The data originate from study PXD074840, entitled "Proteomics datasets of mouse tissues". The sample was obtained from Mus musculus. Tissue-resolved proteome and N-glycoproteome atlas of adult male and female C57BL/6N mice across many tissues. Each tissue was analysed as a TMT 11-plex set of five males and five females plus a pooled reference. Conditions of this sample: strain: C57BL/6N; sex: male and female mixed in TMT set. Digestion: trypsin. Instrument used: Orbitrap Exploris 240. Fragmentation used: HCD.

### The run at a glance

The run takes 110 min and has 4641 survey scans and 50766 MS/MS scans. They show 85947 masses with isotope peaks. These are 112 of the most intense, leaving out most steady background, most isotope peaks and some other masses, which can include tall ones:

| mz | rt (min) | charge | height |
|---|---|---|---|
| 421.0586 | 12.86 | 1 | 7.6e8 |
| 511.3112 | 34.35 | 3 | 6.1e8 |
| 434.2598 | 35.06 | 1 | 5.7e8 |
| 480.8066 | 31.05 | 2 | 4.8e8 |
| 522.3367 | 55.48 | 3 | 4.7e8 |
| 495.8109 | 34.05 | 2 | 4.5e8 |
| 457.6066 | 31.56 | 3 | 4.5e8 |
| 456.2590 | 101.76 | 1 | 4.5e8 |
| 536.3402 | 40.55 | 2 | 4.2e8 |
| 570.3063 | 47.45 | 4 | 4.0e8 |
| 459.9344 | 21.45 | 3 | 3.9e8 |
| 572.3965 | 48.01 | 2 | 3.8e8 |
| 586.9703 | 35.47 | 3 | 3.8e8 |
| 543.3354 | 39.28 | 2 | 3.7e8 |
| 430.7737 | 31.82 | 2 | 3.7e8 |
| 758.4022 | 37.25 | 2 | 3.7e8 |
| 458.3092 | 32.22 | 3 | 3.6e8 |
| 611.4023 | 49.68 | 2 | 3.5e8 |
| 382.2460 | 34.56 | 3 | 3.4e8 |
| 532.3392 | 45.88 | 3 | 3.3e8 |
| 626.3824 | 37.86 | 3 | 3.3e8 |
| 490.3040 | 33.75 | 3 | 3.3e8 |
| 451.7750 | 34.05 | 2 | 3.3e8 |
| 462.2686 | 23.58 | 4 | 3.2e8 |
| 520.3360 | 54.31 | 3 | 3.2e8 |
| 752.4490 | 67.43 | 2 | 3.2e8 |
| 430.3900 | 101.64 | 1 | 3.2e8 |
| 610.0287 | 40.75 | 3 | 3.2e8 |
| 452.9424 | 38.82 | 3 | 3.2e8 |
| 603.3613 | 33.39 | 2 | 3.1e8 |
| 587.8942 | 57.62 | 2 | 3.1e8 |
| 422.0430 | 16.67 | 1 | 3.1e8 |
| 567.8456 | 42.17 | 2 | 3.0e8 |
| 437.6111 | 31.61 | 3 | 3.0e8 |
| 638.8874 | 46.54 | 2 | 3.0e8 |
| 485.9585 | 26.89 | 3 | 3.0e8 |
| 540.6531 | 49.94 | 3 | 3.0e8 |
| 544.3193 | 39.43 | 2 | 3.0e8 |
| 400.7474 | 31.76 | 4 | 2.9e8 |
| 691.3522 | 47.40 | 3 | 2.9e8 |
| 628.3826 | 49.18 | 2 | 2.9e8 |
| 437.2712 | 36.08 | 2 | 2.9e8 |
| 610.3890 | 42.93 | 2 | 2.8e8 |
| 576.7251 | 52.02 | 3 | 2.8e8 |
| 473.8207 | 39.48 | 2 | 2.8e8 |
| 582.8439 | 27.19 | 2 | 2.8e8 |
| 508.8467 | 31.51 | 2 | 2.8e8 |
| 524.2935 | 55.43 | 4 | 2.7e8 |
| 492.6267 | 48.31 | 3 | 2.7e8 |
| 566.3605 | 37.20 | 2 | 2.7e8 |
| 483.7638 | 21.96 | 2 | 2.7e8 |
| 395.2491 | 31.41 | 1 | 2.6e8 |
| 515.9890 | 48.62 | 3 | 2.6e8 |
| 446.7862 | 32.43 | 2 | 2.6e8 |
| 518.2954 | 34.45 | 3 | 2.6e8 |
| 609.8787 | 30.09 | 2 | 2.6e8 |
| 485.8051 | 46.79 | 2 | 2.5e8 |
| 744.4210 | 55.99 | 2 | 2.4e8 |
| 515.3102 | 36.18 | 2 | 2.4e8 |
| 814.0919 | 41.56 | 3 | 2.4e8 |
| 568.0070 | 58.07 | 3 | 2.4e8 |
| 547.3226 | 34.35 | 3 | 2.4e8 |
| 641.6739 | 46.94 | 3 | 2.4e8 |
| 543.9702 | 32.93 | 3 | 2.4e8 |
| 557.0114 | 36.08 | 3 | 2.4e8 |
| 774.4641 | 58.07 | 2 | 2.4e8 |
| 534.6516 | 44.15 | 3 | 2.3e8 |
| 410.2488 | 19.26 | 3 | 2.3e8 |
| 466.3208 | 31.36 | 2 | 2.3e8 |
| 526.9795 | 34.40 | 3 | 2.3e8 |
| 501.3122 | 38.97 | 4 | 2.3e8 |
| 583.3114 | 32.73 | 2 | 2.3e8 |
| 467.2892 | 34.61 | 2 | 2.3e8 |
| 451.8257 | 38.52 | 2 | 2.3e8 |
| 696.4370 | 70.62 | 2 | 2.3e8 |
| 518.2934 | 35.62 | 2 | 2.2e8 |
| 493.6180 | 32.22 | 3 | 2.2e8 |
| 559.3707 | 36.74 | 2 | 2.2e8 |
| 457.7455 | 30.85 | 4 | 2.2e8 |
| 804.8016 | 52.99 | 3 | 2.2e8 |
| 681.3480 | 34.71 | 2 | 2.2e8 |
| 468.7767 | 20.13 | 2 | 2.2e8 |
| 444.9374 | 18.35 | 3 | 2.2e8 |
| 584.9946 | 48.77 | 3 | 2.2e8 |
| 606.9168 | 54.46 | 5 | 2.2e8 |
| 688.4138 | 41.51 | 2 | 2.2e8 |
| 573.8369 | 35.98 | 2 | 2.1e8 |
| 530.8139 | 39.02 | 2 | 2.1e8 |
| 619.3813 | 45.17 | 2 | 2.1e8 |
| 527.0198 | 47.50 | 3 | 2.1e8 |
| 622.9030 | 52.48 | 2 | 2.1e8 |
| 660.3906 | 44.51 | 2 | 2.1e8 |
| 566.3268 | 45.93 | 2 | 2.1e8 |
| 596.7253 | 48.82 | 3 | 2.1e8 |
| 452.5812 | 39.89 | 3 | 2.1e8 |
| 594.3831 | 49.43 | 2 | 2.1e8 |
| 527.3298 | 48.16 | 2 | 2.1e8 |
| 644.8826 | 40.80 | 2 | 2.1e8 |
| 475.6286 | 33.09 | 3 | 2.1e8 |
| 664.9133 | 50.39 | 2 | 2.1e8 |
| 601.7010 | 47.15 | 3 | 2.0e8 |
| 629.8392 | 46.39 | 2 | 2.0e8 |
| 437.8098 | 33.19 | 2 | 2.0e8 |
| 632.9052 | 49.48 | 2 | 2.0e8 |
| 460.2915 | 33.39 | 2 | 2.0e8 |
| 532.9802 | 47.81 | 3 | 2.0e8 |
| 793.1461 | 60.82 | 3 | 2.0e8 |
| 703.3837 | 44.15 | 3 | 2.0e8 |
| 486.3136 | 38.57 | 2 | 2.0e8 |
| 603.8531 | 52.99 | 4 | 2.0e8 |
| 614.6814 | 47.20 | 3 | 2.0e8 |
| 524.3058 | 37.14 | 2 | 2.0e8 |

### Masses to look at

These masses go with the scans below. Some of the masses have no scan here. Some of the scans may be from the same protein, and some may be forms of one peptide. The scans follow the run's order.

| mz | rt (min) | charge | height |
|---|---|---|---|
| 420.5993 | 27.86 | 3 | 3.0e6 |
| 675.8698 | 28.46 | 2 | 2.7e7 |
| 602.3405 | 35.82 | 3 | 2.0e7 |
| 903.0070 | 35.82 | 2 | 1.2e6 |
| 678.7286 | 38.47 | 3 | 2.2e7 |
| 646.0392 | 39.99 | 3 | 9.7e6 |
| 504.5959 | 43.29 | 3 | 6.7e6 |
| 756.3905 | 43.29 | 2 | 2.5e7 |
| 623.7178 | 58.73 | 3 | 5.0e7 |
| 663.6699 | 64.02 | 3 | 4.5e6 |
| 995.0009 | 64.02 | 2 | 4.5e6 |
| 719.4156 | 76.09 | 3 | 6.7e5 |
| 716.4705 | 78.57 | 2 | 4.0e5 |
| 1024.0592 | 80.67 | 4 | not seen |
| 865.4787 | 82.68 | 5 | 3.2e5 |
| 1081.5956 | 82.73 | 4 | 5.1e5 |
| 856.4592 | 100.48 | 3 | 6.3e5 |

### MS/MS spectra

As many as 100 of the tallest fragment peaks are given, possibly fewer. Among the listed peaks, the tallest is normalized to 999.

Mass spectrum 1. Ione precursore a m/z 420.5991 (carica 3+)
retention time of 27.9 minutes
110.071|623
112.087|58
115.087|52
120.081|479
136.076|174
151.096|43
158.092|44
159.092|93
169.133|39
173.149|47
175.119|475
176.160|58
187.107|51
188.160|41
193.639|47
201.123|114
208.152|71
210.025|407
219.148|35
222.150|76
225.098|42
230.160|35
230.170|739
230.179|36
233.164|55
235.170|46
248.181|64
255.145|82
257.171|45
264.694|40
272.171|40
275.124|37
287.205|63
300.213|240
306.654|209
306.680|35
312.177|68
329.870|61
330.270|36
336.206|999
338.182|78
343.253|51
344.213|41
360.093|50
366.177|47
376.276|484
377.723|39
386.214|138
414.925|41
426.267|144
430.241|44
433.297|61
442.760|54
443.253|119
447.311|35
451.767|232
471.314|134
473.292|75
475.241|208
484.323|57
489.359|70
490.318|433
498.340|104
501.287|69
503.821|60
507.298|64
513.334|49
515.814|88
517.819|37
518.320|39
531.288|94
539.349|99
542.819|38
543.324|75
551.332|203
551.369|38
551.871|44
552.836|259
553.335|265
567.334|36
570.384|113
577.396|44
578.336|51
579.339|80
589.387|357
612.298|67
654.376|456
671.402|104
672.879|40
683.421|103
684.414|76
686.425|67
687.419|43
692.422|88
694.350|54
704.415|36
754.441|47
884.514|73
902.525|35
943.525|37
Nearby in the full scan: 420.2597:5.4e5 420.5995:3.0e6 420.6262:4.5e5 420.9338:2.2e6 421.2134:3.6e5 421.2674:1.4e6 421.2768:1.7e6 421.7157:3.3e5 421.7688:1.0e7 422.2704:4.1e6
Peptide: [TMT6plex]-RGLDVNK[TMT6plex]
Est. probability: 99%
Also possible: none close
Source protein: Coronin-1C (Coro1c, Q9WUM4)
Ion assignments:
* 112.09 = immonium R-NH3
* 193.64 = b1++
* 222.15 = b2++
* 230.17 = whole tag
* 336.21 = b4++
* 376.28 = y1
* 414.93 = precursor-NH3+++
* 426.27 = b2-NH3
* 442.76 = b6++
* 473.29 = y2-NH3
* 490.32 = y2
* 539.35 = b3-NH3
* 589.39 = y3
* 654.38 = b4-NH3
* 671.40 = b4
* 704.42 = y4
* 884.51 = b6

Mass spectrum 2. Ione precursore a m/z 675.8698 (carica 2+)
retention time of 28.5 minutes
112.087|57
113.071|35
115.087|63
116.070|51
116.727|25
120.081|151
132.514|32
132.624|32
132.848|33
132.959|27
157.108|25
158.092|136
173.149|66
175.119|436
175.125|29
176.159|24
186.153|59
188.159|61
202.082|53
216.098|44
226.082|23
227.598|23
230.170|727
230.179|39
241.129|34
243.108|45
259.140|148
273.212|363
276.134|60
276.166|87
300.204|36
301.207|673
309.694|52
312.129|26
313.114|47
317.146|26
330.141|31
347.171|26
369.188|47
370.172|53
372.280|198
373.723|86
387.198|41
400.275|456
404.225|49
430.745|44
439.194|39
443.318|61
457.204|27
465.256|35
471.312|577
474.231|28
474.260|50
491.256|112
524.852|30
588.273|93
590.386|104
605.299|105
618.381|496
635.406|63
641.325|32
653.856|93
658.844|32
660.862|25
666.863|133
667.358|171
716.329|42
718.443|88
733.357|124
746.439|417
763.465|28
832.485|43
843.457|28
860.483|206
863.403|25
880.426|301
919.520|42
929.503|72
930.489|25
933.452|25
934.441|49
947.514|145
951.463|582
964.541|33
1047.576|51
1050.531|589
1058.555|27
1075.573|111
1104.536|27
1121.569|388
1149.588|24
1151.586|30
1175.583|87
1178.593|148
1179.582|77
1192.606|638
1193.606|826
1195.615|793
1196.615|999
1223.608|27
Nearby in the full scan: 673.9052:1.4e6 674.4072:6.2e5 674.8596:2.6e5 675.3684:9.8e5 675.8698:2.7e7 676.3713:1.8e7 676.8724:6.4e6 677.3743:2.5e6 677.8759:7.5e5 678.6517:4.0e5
Peptide: [TMT6plex]-AVAFQNSQTR
Est. probability: 99%
Also possible: none close
Source protein: Cytochrome b-c1 complex subunit 2, mitochondrial (Uqcrc2, Q9DB77)
Ion assignments:
* 112.09 = immonium R-NH3
* 120.08 = immonium F
* 157.11 = y1-H2O
* 158.09 = y1-NH3
* 175.12 = y1
* 202.08 = NS internal
* 216.10 = SQ internal
* 230.17 = whole tag
* 243.11 = QN internal
* 259.14 = y2-NH3
* 273.21 = a1
* 276.13 = FQ internal
* 276.17 = y2
* 301.21 = b1
* 312.13 = QNS-H2O internal
* 317.15 = SQT internal
* 330.14 = QNS internal
* 347.17 = AFQ internal
* 372.28 = a2
* 387.20 = y3-NH3
* 400.28 = b2
* 404.23 = y3
* 443.32 = a3
* 471.31 = b3
* 474.23 = y4-NH3
* 491.26 = y4
* 588.27 = y5-NH3
* 590.39 = a4
* 605.30 = y5
* 618.38 = b4
* 666.86 = precursor-H2O++
* 667.36 = precursor-NH3++
* 716.33 = y6-NH3
* 718.44 = a5
* 733.36 = y6
* 746.44 = b5
* 832.49 = a6
* 843.46 = b6-NH3
* 860.48 = b6
* 863.40 = y7-NH3
* 880.43 = y7
* 919.52 = a7
* 929.50 = b7-H2O
* 930.49 = b7-NH3
* 933.45 = y8-H2O
* 934.44 = y8-NH3
* 947.51 = b7
* 951.46 = y8
* 1047.58 = a8
* 1050.53 = y9
* 1058.56 = b8-NH3
* 1075.57 = b8

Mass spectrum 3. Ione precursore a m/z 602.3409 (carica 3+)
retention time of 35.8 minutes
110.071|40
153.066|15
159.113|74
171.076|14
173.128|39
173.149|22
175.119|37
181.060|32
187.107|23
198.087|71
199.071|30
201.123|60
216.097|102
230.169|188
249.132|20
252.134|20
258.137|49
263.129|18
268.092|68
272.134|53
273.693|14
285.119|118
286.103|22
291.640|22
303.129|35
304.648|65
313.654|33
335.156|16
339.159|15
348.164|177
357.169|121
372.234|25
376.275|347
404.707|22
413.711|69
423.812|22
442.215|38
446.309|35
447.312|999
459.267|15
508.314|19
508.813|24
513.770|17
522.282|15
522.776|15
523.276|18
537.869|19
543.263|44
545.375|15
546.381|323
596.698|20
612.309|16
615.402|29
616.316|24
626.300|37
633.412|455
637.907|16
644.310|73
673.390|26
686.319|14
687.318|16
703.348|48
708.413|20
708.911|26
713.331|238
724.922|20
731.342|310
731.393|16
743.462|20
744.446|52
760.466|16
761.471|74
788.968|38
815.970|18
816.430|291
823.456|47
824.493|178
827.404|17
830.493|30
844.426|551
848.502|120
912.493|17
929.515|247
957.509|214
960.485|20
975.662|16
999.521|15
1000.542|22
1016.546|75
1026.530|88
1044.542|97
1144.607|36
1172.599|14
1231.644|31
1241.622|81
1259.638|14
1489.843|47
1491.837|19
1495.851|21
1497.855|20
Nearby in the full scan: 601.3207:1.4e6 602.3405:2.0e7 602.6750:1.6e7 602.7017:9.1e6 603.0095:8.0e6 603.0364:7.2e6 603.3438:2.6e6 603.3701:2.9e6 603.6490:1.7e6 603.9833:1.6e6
Peptide: RGNNTTSLLSQSVAK[TMT6plex]
Est. probability: 99%
Also possible: none close
Source protein: Cytochrome b-c1 complex subunit 2, mitochondrial (Uqcrc2, Q9DB77)
Ion assignments:
* 159.11 = SV-CO internal
* 173.13 = SL-CO internal
* 187.11 = SV internal
* 198.09 = NT-H2O internal
* 201.12 = SL internal
* 216.10 = NT internal
* 230.17 = whole tag
* 263.13 = b5-H2O++
* 272.13 = b5++
* 273.69 = y3++
* 285.12 = SQS-H2O internal
* 303.13 = SQS internal
* 313.65 = b6-H2O++
* 357.17 = b7-H2O++
* 372.23 = y5-H2O++
* 376.28 = y1
* 413.71 = b8-H2O++
* 442.22 = b4
* 447.31 = y2
* 513.77 = b10-H2O++
* 522.78 = b10++
* 523.28 = b10++ iso1
* 543.26 = b5
* 546.38 = y3
* 615.40 = y4-H2O
* 616.32 = a6
* 626.30 = b6-H2O
* 633.41 = y4
* 644.31 = b6
* 673.39 = y11-H2O++
* 703.35 = a7
* 713.33 = b7-H2O
* 731.34 = b7
* 743.46 = y5-H2O
* 744.45 = y5-NH3
* 761.47 = y5
* 816.43 = a8
* 827.40 = b8-NH3
* 830.49 = y6-H2O
* 844.43 = b8
* 848.50 = y6
* 929.52 = a9
* 957.51 = b9
* 1016.55 = a10
* 1026.53 = b10-H2O
* 1044.54 = b10
* 1144.61 = a11
* 1172.60 = b11
* 1231.64 = a12
* 1241.62 = b12-H2O
* 1259.64 = b12

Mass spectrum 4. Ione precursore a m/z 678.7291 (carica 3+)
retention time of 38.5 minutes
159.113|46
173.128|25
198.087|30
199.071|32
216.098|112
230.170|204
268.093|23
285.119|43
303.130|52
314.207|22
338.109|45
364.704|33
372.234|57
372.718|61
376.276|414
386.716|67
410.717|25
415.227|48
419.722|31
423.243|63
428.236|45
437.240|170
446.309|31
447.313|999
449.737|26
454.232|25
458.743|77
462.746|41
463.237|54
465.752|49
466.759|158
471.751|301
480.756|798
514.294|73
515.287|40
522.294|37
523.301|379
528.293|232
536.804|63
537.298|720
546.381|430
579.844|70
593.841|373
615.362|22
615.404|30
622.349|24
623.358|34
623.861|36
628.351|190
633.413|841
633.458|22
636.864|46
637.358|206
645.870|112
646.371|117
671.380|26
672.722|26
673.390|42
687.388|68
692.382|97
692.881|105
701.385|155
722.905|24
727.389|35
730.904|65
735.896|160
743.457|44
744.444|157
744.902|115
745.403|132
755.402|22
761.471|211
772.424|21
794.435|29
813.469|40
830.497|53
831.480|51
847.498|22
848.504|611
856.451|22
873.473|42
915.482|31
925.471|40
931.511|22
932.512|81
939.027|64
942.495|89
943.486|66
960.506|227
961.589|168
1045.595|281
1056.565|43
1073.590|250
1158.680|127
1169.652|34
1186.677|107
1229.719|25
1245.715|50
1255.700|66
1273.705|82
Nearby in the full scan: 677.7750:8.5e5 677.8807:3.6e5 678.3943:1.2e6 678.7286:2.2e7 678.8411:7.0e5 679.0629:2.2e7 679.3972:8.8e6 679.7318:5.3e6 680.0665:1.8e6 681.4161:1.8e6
Relative to scan 3, the neutral mass is about 229.16 Da heavier. The peaks in common include that scan's y1, y2, y3, y4, y5 and y6. Moved by the same mass, divided by the ion's charge: scan 3's b4 to 671.38, b5 to 772.42, b5++ to 386.72, b6 to 873.47, b7 to 960.51.
Peptide: [TMT6plex]-RGNNTTSLLSQSVAK[TMT6plex]
Est. probability: 99%
Also possible: none close
Source protein: Cytochrome b-c1 complex subunit 2, mitochondrial (Uqcrc2, Q9DB77)
Ion assignments:
* 198.09 = NT-H2O internal
* 216.10 = NT internal
* 230.17 = whole tag
* 285.12 = SQS-H2O internal
* 303.13 = SQS internal
* 314.21 = SLL internal
* 372.23 = y5-H2O++
* 376.28 = y1
* 386.72 = b5++
* 428.24 = b6-H2O++
* 437.24 = b6++
* 447.31 = y2
* 471.75 = b7-H2O++
* 480.76 = b7++
* 528.29 = b8-H2O++
* 537.30 = b8++
* 546.38 = y3
* 593.84 = b9++
* 615.40 = y4-H2O
* 628.35 = b10-H2O++
* 633.41 = y4
* 637.36 = b10++
* 671.38 = b4
* 672.72 = precursor-H2O+++
* 692.38 = b11-H2O++
* 692.88 = b11-H2O++ iso1
* 701.39 = b11++
* 730.90 = y12-NH3++
* 735.90 = b12-H2O++
* 743.46 = y5-H2O
* 744.44 = y5-NH3
* 744.90 = b12++
* 745.40 = b12++ iso1
* 755.40 = b5-NH3
* 761.47 = y5
* 772.42 = b5
* 794.44 = b13++
* 830.50 = y6-H2O
* 831.48 = y6-NH3
* 848.50 = y6
* 856.45 = b6-NH3
* 873.47 = b6
* 932.51 = a7
* 942.50 = b7-H2O
* 943.49 = b7-NH3
* 960.51 = b7
* 961.59 = y7
* 1045.60 = a8
* 1056.57 = b8-NH3
* 1073.59 = b8
* 1158.68 = a9
* 1169.65 = b9-NH3
* 1186.68 = b9
* 1245.72 = y10-NH3
* 1255.70 = b10-H2O
* 1273.71 = b10

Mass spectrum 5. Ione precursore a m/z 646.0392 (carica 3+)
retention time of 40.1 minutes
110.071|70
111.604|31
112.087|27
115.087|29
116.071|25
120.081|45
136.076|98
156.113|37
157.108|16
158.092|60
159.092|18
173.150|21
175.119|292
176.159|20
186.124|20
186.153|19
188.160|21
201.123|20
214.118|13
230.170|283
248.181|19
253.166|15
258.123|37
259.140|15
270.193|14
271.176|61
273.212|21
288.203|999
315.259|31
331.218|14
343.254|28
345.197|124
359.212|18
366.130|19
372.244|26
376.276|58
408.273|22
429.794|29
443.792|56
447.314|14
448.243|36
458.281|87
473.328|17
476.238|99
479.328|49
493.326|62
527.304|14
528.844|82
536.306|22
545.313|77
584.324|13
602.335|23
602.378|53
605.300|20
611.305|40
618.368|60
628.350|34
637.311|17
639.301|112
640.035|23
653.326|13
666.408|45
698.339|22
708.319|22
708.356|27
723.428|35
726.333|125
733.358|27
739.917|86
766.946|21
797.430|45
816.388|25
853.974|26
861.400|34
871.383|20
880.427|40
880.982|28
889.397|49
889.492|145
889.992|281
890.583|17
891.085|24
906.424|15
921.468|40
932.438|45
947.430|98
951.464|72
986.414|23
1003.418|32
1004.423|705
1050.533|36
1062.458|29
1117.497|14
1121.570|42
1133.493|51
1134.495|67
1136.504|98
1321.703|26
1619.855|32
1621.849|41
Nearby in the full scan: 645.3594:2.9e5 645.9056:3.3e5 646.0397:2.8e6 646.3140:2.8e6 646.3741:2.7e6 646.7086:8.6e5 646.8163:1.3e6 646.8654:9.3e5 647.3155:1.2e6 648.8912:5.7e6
Compared with scan 2, this peptide measures about 585.37 Da heavier. Shared peaks include scan 2's y1, y5, y6, y7, y8 and y9.
Peptide: [TMT6plex]-IDK[TMT6plex]AVAFQNSQTR
Est. probability: 99%
Also possible: none close
Source protein: Cytochrome b-c1 complex subunit 2, mitochondrial (Uqcrc2, Q9DB77)
Ion assignments:
* 112.09 = immonium R-NH3
* 120.08 = immonium F
* 157.11 = y1-H2O
* 158.09 = y1-NH3
* 175.12 = y1
* 230.17 = whole tag
* 259.14 = y2-NH3
* 315.26 = a1
* 343.25 = b1
* 408.27 = b3++
* 443.79 = b4++
* 458.28 = b2
* 476.24 = y8++
* 493.33 = b5++
* 528.84 = b6++
* 602.38 = b7++
* 605.30 = y5
* 640.04 = precursor-H2O+++
* 666.41 = b8++
* 723.43 = b9++
* 733.36 = y6
* 739.92 = y11++
* 766.95 = b10++
* 797.43 = y12++
* 880.43 = y7
* 951.46 = y8
* 1050.53 = y9
* 1121.57 = y10
Probably co-isolated: [TMT6plex]-DMYSYDIR, 2+, precursor 646.31. Ions: y2 288.20, b3 639.30, y5 653.33, b4 726.33, y6 816.39, b5 889.40, y7 947.43, b6 1004.42

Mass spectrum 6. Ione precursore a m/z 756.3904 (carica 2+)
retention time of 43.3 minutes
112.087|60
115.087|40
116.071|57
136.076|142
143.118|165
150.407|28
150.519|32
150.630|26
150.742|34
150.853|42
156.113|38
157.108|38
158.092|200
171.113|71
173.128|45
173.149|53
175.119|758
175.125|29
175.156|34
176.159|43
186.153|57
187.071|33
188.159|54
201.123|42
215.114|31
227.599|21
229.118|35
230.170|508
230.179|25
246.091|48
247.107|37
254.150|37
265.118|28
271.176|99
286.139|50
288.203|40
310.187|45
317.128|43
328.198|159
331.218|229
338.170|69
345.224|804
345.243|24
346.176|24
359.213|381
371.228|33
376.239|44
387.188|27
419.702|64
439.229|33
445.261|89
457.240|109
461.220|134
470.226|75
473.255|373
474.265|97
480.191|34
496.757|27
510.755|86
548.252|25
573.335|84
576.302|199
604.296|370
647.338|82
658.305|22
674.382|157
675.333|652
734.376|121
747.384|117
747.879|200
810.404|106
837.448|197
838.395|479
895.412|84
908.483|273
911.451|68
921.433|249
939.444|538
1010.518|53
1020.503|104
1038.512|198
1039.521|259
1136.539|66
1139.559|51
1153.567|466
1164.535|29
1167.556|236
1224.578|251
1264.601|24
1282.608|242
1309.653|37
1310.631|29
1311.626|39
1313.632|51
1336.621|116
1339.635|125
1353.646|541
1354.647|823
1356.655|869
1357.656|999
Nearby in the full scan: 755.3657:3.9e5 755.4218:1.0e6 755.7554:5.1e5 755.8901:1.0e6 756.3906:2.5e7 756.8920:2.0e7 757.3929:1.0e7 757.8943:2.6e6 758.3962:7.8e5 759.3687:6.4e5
Peptide: [TMT6plex]-ENMAYTVEGIR
Est. probability: 99%
Also possible: none close
Source protein: Cytochrome b-c1 complex subunit 2, mitochondrial (Uqcrc2, Q9DB77)
Ion assignments:
* 112.09 = immonium R-NH3
* 136.08 = immonium Y
* 143.12 = GI-CO internal
* 157.11 = y1-H2O
* 158.09 = y1-NH3
* 171.11 = GI internal
* 173.13 = TV-CO internal
* 175.12 = y1
* 187.07 = EG internal
* 201.12 = TV internal
* 229.12 = VE internal
* 230.17 = whole tag
* 246.09 = NM internal
* 247.11 = YT-H2O internal
* 265.12 = YT internal
* 271.18 = y2-NH3
* 286.14 = VEG internal
* 288.20 = y2
* 317.13 = NMA internal
* 328.20 = y3-NH3
* 331.22 = a1
* 345.22 = y3
* 359.21 = b1
* 387.19 = TVEG internal
* 445.26 = a2
* 457.24 = y4-NH3
* 473.26 = b2
* 474.27 = y4
* 480.19 = NMAY internal
* 573.34 = y5
* 576.30 = a3
* 604.30 = b3
* 647.34 = a4
* 658.31 = b4-NH3
* 674.38 = y6
* 675.33 = b4
* 747.38 = precursor-H2O++
* 747.88 = precursor-NH3++
* 810.40 = a5
* 837.45 = y7
* 838.40 = b5
* 908.48 = y8
* 911.45 = a6
* 921.43 = b6-H2O
* 939.44 = b6
* 1010.52 = a7
* 1020.50 = b7-H2O
* 1038.51 = b7
* 1039.52 = y9
* 1136.54 = y10-NH3
* 1139.56 = a8
* 1153.57 = y10
* 1167.56 = b8
* 1224.58 = b9

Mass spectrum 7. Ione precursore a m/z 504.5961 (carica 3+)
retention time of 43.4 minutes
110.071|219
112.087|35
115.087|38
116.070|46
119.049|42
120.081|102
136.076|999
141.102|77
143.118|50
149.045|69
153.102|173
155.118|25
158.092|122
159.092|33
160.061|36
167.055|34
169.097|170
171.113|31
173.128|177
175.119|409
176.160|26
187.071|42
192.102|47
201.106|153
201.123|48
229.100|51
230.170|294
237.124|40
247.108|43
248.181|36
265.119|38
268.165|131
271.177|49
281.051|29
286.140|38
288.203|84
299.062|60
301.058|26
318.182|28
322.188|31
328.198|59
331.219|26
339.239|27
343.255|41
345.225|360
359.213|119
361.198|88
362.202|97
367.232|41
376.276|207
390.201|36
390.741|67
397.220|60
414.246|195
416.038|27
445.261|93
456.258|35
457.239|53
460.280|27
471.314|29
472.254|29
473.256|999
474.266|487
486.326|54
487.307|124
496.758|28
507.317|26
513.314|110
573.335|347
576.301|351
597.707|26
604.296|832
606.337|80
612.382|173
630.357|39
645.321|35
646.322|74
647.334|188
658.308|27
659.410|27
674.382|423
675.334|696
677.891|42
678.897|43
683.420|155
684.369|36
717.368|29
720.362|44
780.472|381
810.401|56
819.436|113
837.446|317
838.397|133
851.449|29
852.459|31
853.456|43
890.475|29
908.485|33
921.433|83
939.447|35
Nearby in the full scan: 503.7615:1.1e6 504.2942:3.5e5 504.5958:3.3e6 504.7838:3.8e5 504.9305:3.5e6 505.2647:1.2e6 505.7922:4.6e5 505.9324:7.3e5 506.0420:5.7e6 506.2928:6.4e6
The same neutral mass as scan 6, in a different charge state and at about the same time. Recurring here: scan 6's y1, y2, y3, y4, y5, y6, y7 and y8.
Peptide: [TMT6plex]-ENMAYTVEGIR
Est. probability: 99%
Also possible: none close
Source protein: Cytochrome b-c1 complex subunit 2, mitochondrial (Uqcrc2, Q9DB77)
Ion assignments:
* 112.09 = immonium R-NH3
* 136.08 = immonium Y
* 143.12 = GI-CO internal
* 158.09 = y1-NH3
* 171.11 = GI internal
* 173.13 = TV-CO internal
* 175.12 = y1
* 187.07 = EG internal
* 201.12 = TV internal
* 230.17 = whole tag
* 237.12 = YT-CO internal
* 247.11 = YT-H2O internal
* 265.12 = YT internal
* 271.18 = y2-NH3
* 286.14 = VEG internal
* 288.20 = y2
* 328.20 = y3-NH3
* 331.22 = a1
* 345.23 = y3
* 359.21 = b1
* 445.26 = a2
* 456.26 = y4-H2O
* 457.24 = y4-NH3
* 473.26 = b2
* 474.27 = y4
* 573.34 = y5
* 576.30 = a3
* 604.30 = b3
* 647.33 = a4
* 658.31 = b4-NH3
* 674.38 = y6
* 675.33 = b4
* 810.40 = a5
* 819.44 = y7-H2O
* 837.45 = y7
* 838.40 = b5
* 890.48 = y8-H2O
* 908.49 = y8
* 921.43 = b6-H2O
* 939.45 = b6

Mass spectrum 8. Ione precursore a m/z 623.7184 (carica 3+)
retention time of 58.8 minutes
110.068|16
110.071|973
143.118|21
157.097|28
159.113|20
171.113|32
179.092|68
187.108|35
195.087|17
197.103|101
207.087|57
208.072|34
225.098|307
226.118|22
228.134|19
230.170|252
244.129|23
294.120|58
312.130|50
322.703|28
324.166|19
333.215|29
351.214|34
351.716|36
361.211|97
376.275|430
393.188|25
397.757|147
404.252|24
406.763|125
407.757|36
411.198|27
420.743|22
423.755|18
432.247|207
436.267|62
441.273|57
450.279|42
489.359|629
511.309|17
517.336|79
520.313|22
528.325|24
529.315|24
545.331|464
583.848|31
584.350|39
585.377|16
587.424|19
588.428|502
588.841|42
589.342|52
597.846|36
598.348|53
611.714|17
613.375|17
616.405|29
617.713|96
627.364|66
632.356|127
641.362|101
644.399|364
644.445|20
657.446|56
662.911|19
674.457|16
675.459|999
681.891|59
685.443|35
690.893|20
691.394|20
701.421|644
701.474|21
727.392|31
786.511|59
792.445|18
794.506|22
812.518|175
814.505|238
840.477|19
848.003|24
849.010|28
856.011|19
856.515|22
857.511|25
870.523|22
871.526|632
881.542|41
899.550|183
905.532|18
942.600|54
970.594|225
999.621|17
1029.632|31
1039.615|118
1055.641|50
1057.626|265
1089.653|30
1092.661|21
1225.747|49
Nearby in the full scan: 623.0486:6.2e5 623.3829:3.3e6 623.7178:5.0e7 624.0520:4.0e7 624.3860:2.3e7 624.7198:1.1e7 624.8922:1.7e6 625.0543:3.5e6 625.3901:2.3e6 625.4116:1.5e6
Peptide: [TMT6plex]-MALVGLGVSHSVLK[TMT6plex]
Est. probability: 99%
Also possible: none close
Source protein: Cytochrome b-c1 complex subunit 2, mitochondrial (Uqcrc2, Q9DB77)
Ion assignments:
* 110.07 = immonium H
* 143.12 = GL-CO internal
* 157.10 = VG internal
* 159.11 = VS-CO internal
* 171.11 = GL internal
* 187.11 = VS internal
* 197.10 = SH-CO internal
* 207.09 = SH-H2O internal
* 225.10 = SH internal
* 226.12 = GVS-H2O internal
* 228.13 = GLG internal
* 230.17 = whole tag
* 244.13 = GVS internal
* 294.12 = SHS-H2O internal
* 312.13 = SHS internal
* 324.17 = VSH internal
* 333.22 = a1
* 361.21 = b1
* 376.28 = y1
* 397.76 = y5-H2O++
* 404.25 = a2
* 406.76 = y5++
* 411.20 = VSHS internal
* 432.25 = b2
* 441.27 = y6-H2O++
* 450.28 = y6++
* 489.36 = y2
* 517.34 = a3
* 528.33 = y8++
* 545.33 = b3
* 588.43 = y3
* 588.84 = b10-H2O++
* 589.34 = b10-H2O++ iso1
* 597.85 = b10++
* 613.38 = y10++
* 616.41 = a4
* 617.71 = precursor-H2O+++
* 632.36 = b11-H2O++
* 641.36 = b11++
* 644.40 = b4
* 657.45 = y4-H2O
* 662.91 = y11++
* 675.46 = y4
* 681.89 = b12-H2O++
* 690.89 = b12++
* 691.39 = b12++ iso1
* 701.42 = b5
* 786.51 = a6
* 794.51 = y5-H2O
* 812.52 = y5
* 814.51 = b6
* 871.53 = b7
* 881.54 = y6-H2O
* 899.55 = y6
* 942.60 = a8
* 970.59 = b8
* 1029.63 = a9
* 1039.62 = b9-H2O
* 1055.64 = y8
* 1057.63 = b9
* 1225.75 = y10

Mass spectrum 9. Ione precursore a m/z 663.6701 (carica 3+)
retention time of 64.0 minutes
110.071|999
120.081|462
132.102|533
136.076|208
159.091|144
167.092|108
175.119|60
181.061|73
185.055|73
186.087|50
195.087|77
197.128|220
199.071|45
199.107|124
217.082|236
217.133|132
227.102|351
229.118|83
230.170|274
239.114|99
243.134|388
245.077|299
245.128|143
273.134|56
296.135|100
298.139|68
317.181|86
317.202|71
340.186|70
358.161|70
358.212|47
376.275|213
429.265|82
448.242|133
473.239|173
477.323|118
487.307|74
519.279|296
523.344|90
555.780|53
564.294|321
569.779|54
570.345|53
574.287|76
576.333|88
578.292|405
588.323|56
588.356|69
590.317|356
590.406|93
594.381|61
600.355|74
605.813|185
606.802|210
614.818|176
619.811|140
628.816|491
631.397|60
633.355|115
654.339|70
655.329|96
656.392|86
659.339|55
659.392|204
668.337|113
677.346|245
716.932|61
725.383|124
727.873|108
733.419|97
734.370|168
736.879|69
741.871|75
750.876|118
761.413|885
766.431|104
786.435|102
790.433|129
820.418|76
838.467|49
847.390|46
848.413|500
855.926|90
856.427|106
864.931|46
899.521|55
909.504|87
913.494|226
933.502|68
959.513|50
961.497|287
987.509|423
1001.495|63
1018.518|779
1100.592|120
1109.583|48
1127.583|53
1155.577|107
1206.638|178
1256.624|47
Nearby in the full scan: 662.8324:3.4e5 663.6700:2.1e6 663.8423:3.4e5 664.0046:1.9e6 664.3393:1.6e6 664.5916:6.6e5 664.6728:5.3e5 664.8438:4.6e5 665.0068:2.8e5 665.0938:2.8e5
Peptide: [TMT6plex]-SMAASGNLGHTPFLDEL
Est. probability: 99%
Also possible: none close
Source protein: Cytochrome b-c1 complex subunit 2, mitochondrial (Uqcrc2, Q9DB77)
Ion assignments:
* 110.07 = immonium H
* 120.08 = immonium F
* 132.10 = y1
* 167.09 = GH-CO internal
* 195.09 = GH internal
* 199.11 = TP internal
* 217.08 = DE-CO internal
* 217.13 = PF-CO internal
* 229.12 = LD internal
* 230.17 = whole tag
* 239.11 = HT internal
* 243.13 = y2-H2O
* 245.08 = DE internal
* 245.13 = PF internal
* 296.14 = GHT internal
* 317.20 = b1
* 358.16 = y3-H2O
* 358.21 = PFL internal
* 448.24 = b2
* 473.24 = PFLD internal
* 519.28 = b3
* 569.78 = b10-NH3++
* 578.29 = b10++
* 590.32 = b4
* 619.81 = b11-H2O++
* 628.82 = b11++
* 659.34 = b5-H2O
* 668.34 = b12-H2O++
* 677.35 = b5
* 734.37 = b6
* 741.87 = b13-H2O++
* 750.88 = b13++
* 820.42 = a7
* 848.41 = b7
* 855.93 = b15-H2O++
* 856.43 = b15-H2O++ iso1
* 864.93 = b15++
* 933.50 = a8
* 961.50 = b8
* 1001.50 = b9-NH3
* 1018.52 = b9
* 1127.58 = a10
* 1155.58 = b10
* 1256.62 = b11
Probably co-isolated: [TMT6plex]-LANQAADYFGDAFK[TMT6plex], 3+, precursor 663.69. Ions: y1 376.28, y2 523.34, y3 594.38, b4 656.39, y5 766.43, b7 913.49

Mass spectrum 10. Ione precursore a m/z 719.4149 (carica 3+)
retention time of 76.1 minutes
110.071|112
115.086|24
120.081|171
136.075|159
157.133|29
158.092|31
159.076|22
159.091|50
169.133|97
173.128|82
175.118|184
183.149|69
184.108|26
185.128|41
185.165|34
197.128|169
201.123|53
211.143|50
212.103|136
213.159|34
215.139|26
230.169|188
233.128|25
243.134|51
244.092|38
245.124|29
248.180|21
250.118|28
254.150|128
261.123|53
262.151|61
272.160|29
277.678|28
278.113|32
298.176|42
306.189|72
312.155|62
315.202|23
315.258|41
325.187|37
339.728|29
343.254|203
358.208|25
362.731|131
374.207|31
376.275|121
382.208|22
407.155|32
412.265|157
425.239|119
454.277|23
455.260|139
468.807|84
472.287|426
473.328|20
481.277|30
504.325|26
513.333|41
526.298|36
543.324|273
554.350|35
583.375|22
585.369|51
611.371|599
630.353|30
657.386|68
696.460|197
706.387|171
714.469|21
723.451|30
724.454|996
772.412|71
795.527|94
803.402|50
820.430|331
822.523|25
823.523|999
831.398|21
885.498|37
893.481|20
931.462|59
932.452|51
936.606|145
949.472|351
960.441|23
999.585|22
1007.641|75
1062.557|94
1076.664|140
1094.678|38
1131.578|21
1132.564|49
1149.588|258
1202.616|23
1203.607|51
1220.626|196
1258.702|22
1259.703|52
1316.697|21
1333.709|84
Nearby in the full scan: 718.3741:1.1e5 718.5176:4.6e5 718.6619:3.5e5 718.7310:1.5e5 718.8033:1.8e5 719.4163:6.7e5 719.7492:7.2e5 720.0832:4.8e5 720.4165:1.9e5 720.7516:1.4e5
Peptide: [TMT6plex]-LPNGLVIASLENYAPLSR
Est. probability: 99%
Also possible: none close
Source protein: Cytochrome b-c1 complex subunit 2, mitochondrial (Uqcrc2, Q9DB77)
Ion assignments:
* 136.08 = immonium Y
* 157.13 = IA-CO internal
* 158.09 = y1-NH3
* 159.08 = AS internal
* 173.13 = SL-CO internal
* 175.12 = y1
* 183.15 = PL-CO internal
* 184.11 = PN-CO internal
* 185.13 = IA internal
* 185.17 = LV-CO internal
* 201.12 = SL internal
* 211.14 = PL internal
* 212.10 = PN internal
* 213.16 = LV internal
* 215.14 = LE-CO internal
* 230.17 = whole tag
* 243.13 = LE internal
* 244.09 = EN internal
* 245.12 = y2-NH3
* 250.12 = NY-CO internal
* 254.15 = IAS-H2O internal
* 262.15 = y2
* 272.16 = IAS internal
* 278.11 = NY internal
* 298.18 = PLS internal
* 315.26 = a1
* 343.25 = b1
* 358.21 = y3-NH3
* 382.21 = PNGL internal
* 407.16 = ENY internal
* 454.28 = y4-H2O
* 455.26 = y4-NH3
* 472.29 = y4
* 481.28 = PNGLV internal
* 526.30 = y5-NH3
* 543.32 = y5
* 554.35 = b3
* 583.38 = a4
* 611.37 = b4
* 696.46 = a5
* 706.39 = y6
* 724.45 = b5
* 795.53 = a6
* 803.40 = y7-NH3
* 820.43 = y7
* 823.52 = b6
* 931.46 = y8-H2O
* 932.45 = y8-NH3
* 936.61 = b7
* 949.47 = y8
* 1007.64 = b8
* 1062.56 = y9
* 1076.66 = b9-H2O
* 1094.68 = b9
* 1131.58 = y10-H2O
* 1132.56 = y10-NH3
* 1149.59 = y10
* 1202.62 = y11-H2O
* 1203.61 = y11-NH3
* 1220.63 = y11
* 1333.71 = y12

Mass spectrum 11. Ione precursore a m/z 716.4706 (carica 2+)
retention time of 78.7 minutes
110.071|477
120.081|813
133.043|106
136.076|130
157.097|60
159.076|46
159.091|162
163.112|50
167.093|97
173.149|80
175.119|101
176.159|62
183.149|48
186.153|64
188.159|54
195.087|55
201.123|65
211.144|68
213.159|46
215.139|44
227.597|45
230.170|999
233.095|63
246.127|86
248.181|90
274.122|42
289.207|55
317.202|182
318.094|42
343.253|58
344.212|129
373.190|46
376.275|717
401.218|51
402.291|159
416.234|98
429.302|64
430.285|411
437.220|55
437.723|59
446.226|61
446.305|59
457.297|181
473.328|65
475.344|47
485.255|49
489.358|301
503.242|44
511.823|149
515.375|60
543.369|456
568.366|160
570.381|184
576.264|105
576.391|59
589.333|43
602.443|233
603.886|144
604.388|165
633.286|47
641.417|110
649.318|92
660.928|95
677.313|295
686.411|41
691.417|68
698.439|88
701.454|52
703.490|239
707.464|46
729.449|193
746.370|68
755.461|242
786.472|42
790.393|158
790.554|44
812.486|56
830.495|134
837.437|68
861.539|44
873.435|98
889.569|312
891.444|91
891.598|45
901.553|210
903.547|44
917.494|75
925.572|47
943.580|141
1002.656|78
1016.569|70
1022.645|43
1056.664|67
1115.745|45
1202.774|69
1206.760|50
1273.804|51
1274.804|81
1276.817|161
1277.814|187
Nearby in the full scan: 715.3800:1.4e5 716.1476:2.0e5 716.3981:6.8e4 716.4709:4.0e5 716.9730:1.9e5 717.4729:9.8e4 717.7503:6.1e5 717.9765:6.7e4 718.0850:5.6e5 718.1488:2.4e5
Peptide: [TMT6plex]-SLIWTLLK[TMT6plex]
Est. probability: 99%
Also possible: none close
Source protein: Oxysterol-binding protein-related protein 8 (Osbpl8, B9EJ86)
Ion assignments:
* 159.09 = immonium W
* 230.17 = whole tag
* 289.21 = a1
* 317.20 = b1
* 376.28 = y1
* 401.22 = IWT internal
* 402.29 = a2
* 430.29 = b2
* 489.36 = y2
* 515.38 = a3
* 543.37 = b3
* 602.44 = y3
* 701.45 = a4
* 703.49 = y4
* 707.46 = precursor-H2O++
* 729.45 = b4
* 812.49 = b5-H2O
* 830.50 = b5
* 889.57 = y5
* 925.57 = b6-H2O
* 943.58 = b6
* 1002.66 = y6
* 1056.66 = b7
* 1115.75 = y7

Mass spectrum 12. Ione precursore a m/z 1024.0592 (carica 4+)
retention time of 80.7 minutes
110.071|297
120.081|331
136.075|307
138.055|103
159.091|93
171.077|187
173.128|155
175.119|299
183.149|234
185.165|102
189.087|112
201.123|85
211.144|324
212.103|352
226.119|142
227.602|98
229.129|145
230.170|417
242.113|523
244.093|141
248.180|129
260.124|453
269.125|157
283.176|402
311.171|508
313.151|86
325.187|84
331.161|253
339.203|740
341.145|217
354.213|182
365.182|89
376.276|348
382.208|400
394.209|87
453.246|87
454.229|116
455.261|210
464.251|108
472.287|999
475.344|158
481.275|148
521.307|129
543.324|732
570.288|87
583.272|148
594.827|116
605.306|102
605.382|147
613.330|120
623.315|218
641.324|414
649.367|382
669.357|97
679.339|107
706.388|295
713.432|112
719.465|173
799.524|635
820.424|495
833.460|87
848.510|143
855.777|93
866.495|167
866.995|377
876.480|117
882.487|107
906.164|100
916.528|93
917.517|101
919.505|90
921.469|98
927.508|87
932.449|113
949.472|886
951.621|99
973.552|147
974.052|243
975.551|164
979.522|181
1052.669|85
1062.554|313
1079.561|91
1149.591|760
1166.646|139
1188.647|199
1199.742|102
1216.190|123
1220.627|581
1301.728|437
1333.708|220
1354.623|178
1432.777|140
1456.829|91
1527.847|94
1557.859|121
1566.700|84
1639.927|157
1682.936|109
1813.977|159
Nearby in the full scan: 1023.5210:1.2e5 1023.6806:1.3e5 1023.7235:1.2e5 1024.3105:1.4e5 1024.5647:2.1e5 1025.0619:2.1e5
Against scan 10, this peptide measures about 1936.98 Da heavier. Recurring here: scan 10's y5, y6, y7, y8, y9, y10, y11 and y12.
Peptide: TSAAPGGVPLQPQDLEFTK[TMT6plex]LPNGLVIASLENYAPLSR
Est. probability: 90%
Also possible: none close
Source protein: Cytochrome b-c1 complex subunit 2, mitochondrial (Uqcrc2, Q9DB77)
Ion assignments:
* 120.08 = immonium F
* 136.08 = immonium Y
* 171.08 = b2-H2O
* 173.13 = SL-CO internal
* 175.12 = y1
* 183.15 = PL-CO internal
* 189.09 = b2
* 201.12 = SL internal
* 211.14 = PL internal
* 212.10 = PN internal
* 226.12 = QP internal
* 230.17 = whole tag
* 242.11 = b3-H2O
* 244.09 = QD internal
* 260.12 = b3
* 269.13 = PNG internal
* 311.17 = PGGV internal
* 313.15 = b4-H2O
* 325.19 = LPN internal
* 331.16 = b4
* 339.20 = PLQ internal
* 341.15 = PQD internal
* 382.21 = LPNG internal
* 454.23 = PQDL internal
* 455.26 = y4-NH3
* 472.29 = y4
* 481.28 = PNGLV internal
* 521.31 = PGGVPL internal
* 543.32 = y5
* 583.27 = PQDLE internal
* 613.33 = a8
* 623.32 = b8-H2O
* 641.32 = b8
* 679.34 = PLQPQD internal
* 706.39 = y6
* 719.47 = FTK[TMT6plex]L internal
* 820.42 = y7
* 932.45 = y8-NH3
* 949.47 = y8
* 979.52 = b11
* 1062.55 = y9
* 1149.59 = y10
* 1220.63 = y11
* 1333.71 = y12
* 1432.78 = y13
* 1527.85 = y14-H2O
* 1557.86 = y26++
* 1813.98 = y17

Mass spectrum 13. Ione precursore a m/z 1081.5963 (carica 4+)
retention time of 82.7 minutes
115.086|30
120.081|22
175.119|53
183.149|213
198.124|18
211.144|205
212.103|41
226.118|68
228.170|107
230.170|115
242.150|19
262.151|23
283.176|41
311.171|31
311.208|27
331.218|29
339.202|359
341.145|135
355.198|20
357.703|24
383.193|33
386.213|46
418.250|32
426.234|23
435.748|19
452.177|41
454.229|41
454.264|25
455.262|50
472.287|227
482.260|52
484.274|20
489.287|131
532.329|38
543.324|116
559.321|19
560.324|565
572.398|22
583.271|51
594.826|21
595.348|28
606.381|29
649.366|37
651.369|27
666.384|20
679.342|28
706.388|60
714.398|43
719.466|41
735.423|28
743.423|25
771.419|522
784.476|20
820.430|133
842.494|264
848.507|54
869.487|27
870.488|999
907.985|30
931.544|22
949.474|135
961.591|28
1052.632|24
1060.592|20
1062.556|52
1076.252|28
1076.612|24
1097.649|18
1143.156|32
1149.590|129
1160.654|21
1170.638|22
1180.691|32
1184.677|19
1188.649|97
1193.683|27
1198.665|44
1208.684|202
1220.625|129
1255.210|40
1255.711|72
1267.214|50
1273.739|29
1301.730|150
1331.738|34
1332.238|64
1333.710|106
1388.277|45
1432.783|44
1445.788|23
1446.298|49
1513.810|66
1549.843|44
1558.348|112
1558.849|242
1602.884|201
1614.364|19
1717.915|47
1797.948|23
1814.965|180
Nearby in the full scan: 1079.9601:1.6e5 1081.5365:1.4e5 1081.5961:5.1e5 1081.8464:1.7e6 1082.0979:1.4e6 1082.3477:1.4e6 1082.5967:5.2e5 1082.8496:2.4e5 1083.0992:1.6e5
Relative to scan 12, the neutral mass is about 230.15 Da heavier. Shared peaks include scan 12's y6, y7, y8, y9, y10, y11, y12 and y13.
Peptide: [TMT6plex]-TSAAPGGVPLQPQDLEFTK[TMT6plex]LPN[Deamidated]GLVIASLENYAPLSR
Est. probability: 98%
Also possible: none close
Source protein: Cytochrome b-c1 complex subunit 2, mitochondrial (Uqcrc2, Q9DB77)
Ion assignments:
* 120.08 = immonium F
* 175.12 = y1
* 183.15 = PL-CO internal
* 198.12 = QP-CO internal
* 211.14 = PL internal
* 212.10 = PGG internal
* 226.12 = QP internal
* 230.17 = whole tag
* 242.15 = LQ internal
* 262.15 = y2
* 311.17 = PGGV internal
* 331.22 = b1
* 339.20 = PLQ internal
* 341.15 = PQD internal
* 383.19 = LPN[Deamidated]G internal
* 418.25 = b2
* 454.23 = PQDL internal
* 455.26 = y4-NH3
* 472.29 = y4
* 482.26 = PN[Deamidated]GLV internal
* 489.29 = b3
* 532.33 = a4
* 543.32 = y5
* 560.32 = b4
* 572.40 = TK[TMT6plex]L internal
* 583.27 = PQDLE internal
* 595.35 = PN[Deamidated]GLVI internal
* 606.38 = FTK[TMT6plex] internal
* 679.34 = PLQPQD internal
* 706.39 = y6
* 714.40 = b6
* 719.47 = FTK[TMT6plex]L internal
* 735.42 = EFTK[TMT6plex] internal
* 743.42 = a7
* 771.42 = b7
* 820.43 = y7
* 842.49 = a8
* 870.49 = b8
* 907.99 = y17++
* 949.47 = y8
* 1062.56 = y9
* 1143.16 = y19++
* 1149.59 = y10
* 1180.69 = a11
* 1184.68 = y20-H2O++
* 1193.68 = y20++
* 1198.67 = b19++
* 1208.68 = b11
* 1220.63 = y11
* 1255.21 = b20++
* 1255.71 = b20++ iso1
* 1267.21 = y21++
* 1331.74 = y22++
* 1332.24 = y22++ iso1
* 1333.71 = y12
* 1388.28 = y23++
* 1432.78 = y13
* 1445.79 = y24++
* 1446.30 = b24++
* 1549.84 = y26-NH3++
* 1558.35 = y26++
* 1558.85 = y26++ iso1
* 1602.88 = y15
* 1717.92 = y16
* 1797.95 = y17-NH3
* 1814.97 = y17

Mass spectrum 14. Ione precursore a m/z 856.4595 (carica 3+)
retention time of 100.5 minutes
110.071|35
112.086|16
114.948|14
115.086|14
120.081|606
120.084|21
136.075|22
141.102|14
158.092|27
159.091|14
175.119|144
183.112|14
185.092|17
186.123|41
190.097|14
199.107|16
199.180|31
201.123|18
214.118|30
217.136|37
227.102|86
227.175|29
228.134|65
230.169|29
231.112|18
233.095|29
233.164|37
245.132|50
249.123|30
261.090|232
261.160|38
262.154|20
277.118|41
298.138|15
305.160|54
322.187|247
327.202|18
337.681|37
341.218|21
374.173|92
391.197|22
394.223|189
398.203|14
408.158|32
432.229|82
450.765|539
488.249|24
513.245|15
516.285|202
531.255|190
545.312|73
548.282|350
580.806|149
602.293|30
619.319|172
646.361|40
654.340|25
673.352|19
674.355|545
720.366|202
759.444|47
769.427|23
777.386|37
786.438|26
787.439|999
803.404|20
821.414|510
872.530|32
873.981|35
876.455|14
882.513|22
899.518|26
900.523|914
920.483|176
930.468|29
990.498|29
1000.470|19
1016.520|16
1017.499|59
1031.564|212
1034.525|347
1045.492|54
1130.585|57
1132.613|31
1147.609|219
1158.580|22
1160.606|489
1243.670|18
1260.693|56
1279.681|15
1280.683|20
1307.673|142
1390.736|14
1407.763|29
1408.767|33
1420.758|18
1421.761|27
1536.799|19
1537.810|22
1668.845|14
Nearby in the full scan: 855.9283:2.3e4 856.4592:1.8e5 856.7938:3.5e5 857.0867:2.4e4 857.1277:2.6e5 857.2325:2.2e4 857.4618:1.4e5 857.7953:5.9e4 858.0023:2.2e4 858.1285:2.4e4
Peptide: [TMT6plex]-SDIEILMEFLLNVTTAPEFR
Est. probability: 99%
Also possible: none close
Source protein: Cytochrome b-c1 complex subunit 2, mitochondrial (Uqcrc2, Q9DB77)
Ion assignments:
* 112.09 = immonium R-NH3
* 120.08 = immonium F
* 158.09 = y1-NH3
* 175.12 = y1
* 183.11 = VT-H2O internal
* 186.12 = NV-CO internal
* 199.11 = PE-CO internal
* 199.18 = IL-CO internal
* 201.12 = VT internal
* 214.12 = NV internal
* 217.14 = LM-CO internal
* 227.10 = PE internal
* 227.18 = IL internal
* 228.13 = LN internal
* 230.17 = whole tag
* 233.10 = ME-CO internal
* 233.16 = FL-CO internal
* 245.13 = LM internal
* 249.12 = EF-CO internal
* 261.09 = ME internal
* 261.16 = FL internal
* 277.12 = EF internal
* 298.14 = APE internal
* 305.16 = y2-NH3
* 322.19 = y2
* 327.20 = LNV internal
* 341.22 = LLN internal
* 374.17 = LME internal
* 408.16 = MEF internal
* 432.23 = b2
* 531.26 = y4-NH3
* 545.31 = b3
* 548.28 = y4
* 602.29 = y5-NH3
* 619.32 = y5
* 646.36 = a4
* 674.36 = b4
* 720.37 = y6
* 759.44 = a5
* 769.43 = b5-H2O
* 787.44 = b5
* 803.40 = y7-H2O
* 821.41 = y7
* 872.53 = a6
* 882.51 = b6-H2O
* 900.52 = b6
* 920.48 = y8
* 1016.52 = y9-H2O
* 1017.50 = y9-NH3
* 1031.56 = b7
* 1034.53 = y9
* 1130.59 = y10-NH3
* 1132.61 = a8
* 1147.61 = y10
* 1160.61 = b8
* 1243.67 = y11-NH3
* 1260.69 = y11
* 1279.68 = a9
* 1280.68 = a9 iso1
* 1307.67 = b9
* 1390.74 = y12-NH3
* 1407.76 = y12
* 1408.77 = y12 iso1
* 1420.76 = b10
* 1421.76 = b10 iso1
* 1536.80 = y13
* 1537.81 = y13 iso1

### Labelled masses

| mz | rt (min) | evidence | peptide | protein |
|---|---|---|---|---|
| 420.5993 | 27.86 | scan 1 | [TMT6plex]-RGLDVNK[TMT6plex] | Coro1c |
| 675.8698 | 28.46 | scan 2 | [TMT6plex]-AVAFQNSQTR | Uqcrc2 |
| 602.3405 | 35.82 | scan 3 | RGNNTTSLLSQSVAK[TMT6plex] | Uqcrc2 |
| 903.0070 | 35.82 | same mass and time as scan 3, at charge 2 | RGNNTTSLLSQSVAK[TMT6plex] | Uqcrc2 |
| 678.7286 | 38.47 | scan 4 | [TMT6plex]-RGNNTTSLLSQSVAK[TMT6plex] | Uqcrc2 |
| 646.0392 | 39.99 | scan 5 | [TMT6plex]-IDK[TMT6plex]AVAFQNSQTR | Uqcrc2 |
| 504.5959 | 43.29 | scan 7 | [TMT6plex]-ENMAYTVEGIR | Uqcrc2 |
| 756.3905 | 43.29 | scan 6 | [TMT6plex]-ENMAYTVEGIR | Uqcrc2 |
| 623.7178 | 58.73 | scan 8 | [TMT6plex]-MALVGLGVSHSVLK[TMT6plex] | Uqcrc2 |
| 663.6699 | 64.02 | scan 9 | [TMT6plex]-SMAASGNLGHTPFLDEL | Uqcrc2 |
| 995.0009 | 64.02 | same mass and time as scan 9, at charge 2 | [TMT6plex]-SMAASGNLGHTPFLDEL | Uqcrc2 |
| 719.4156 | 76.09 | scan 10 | [TMT6plex]-LPNGLVIASLENYAPLSR | Uqcrc2 |
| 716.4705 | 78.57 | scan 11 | [TMT6plex]-SLIWTLLK[TMT6plex] | Osbpl8 |
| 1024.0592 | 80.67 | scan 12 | TSAAPGGVPLQPQDLEFTK[TMT6plex]LPNGLVIASLENYAPLSR | Uqcrc2 |
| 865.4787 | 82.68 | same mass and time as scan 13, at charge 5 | [TMT6plex]-TSAAPGGVPLQPQDLEFTK[TMT6plex]LPN[Deamidated]GLVIASLENYAPLSR | Uqcrc2 |
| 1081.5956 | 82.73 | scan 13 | [TMT6plex]-TSAAPGGVPLQPQDLEFTK[TMT6plex]LPN[Deamidated]GLVIASLENYAPLSR | Uqcrc2 |
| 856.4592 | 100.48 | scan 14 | [TMT6plex]-SDIEILMEFLLNVTTAPEFR | Uqcrc2 |

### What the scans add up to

- Scans 2, 3, 4, 5, 6, 7, 8, 9, 10, 12, 13 and 14: 9 peptides of Cytochrome b-c1 complex subunit 2, mitochondrial (Uqcrc2, Q9DB77). These scans cover residues 24-60, 117-147, 160-172, 218-231, 301-315 and 437-453 of its 453 residues.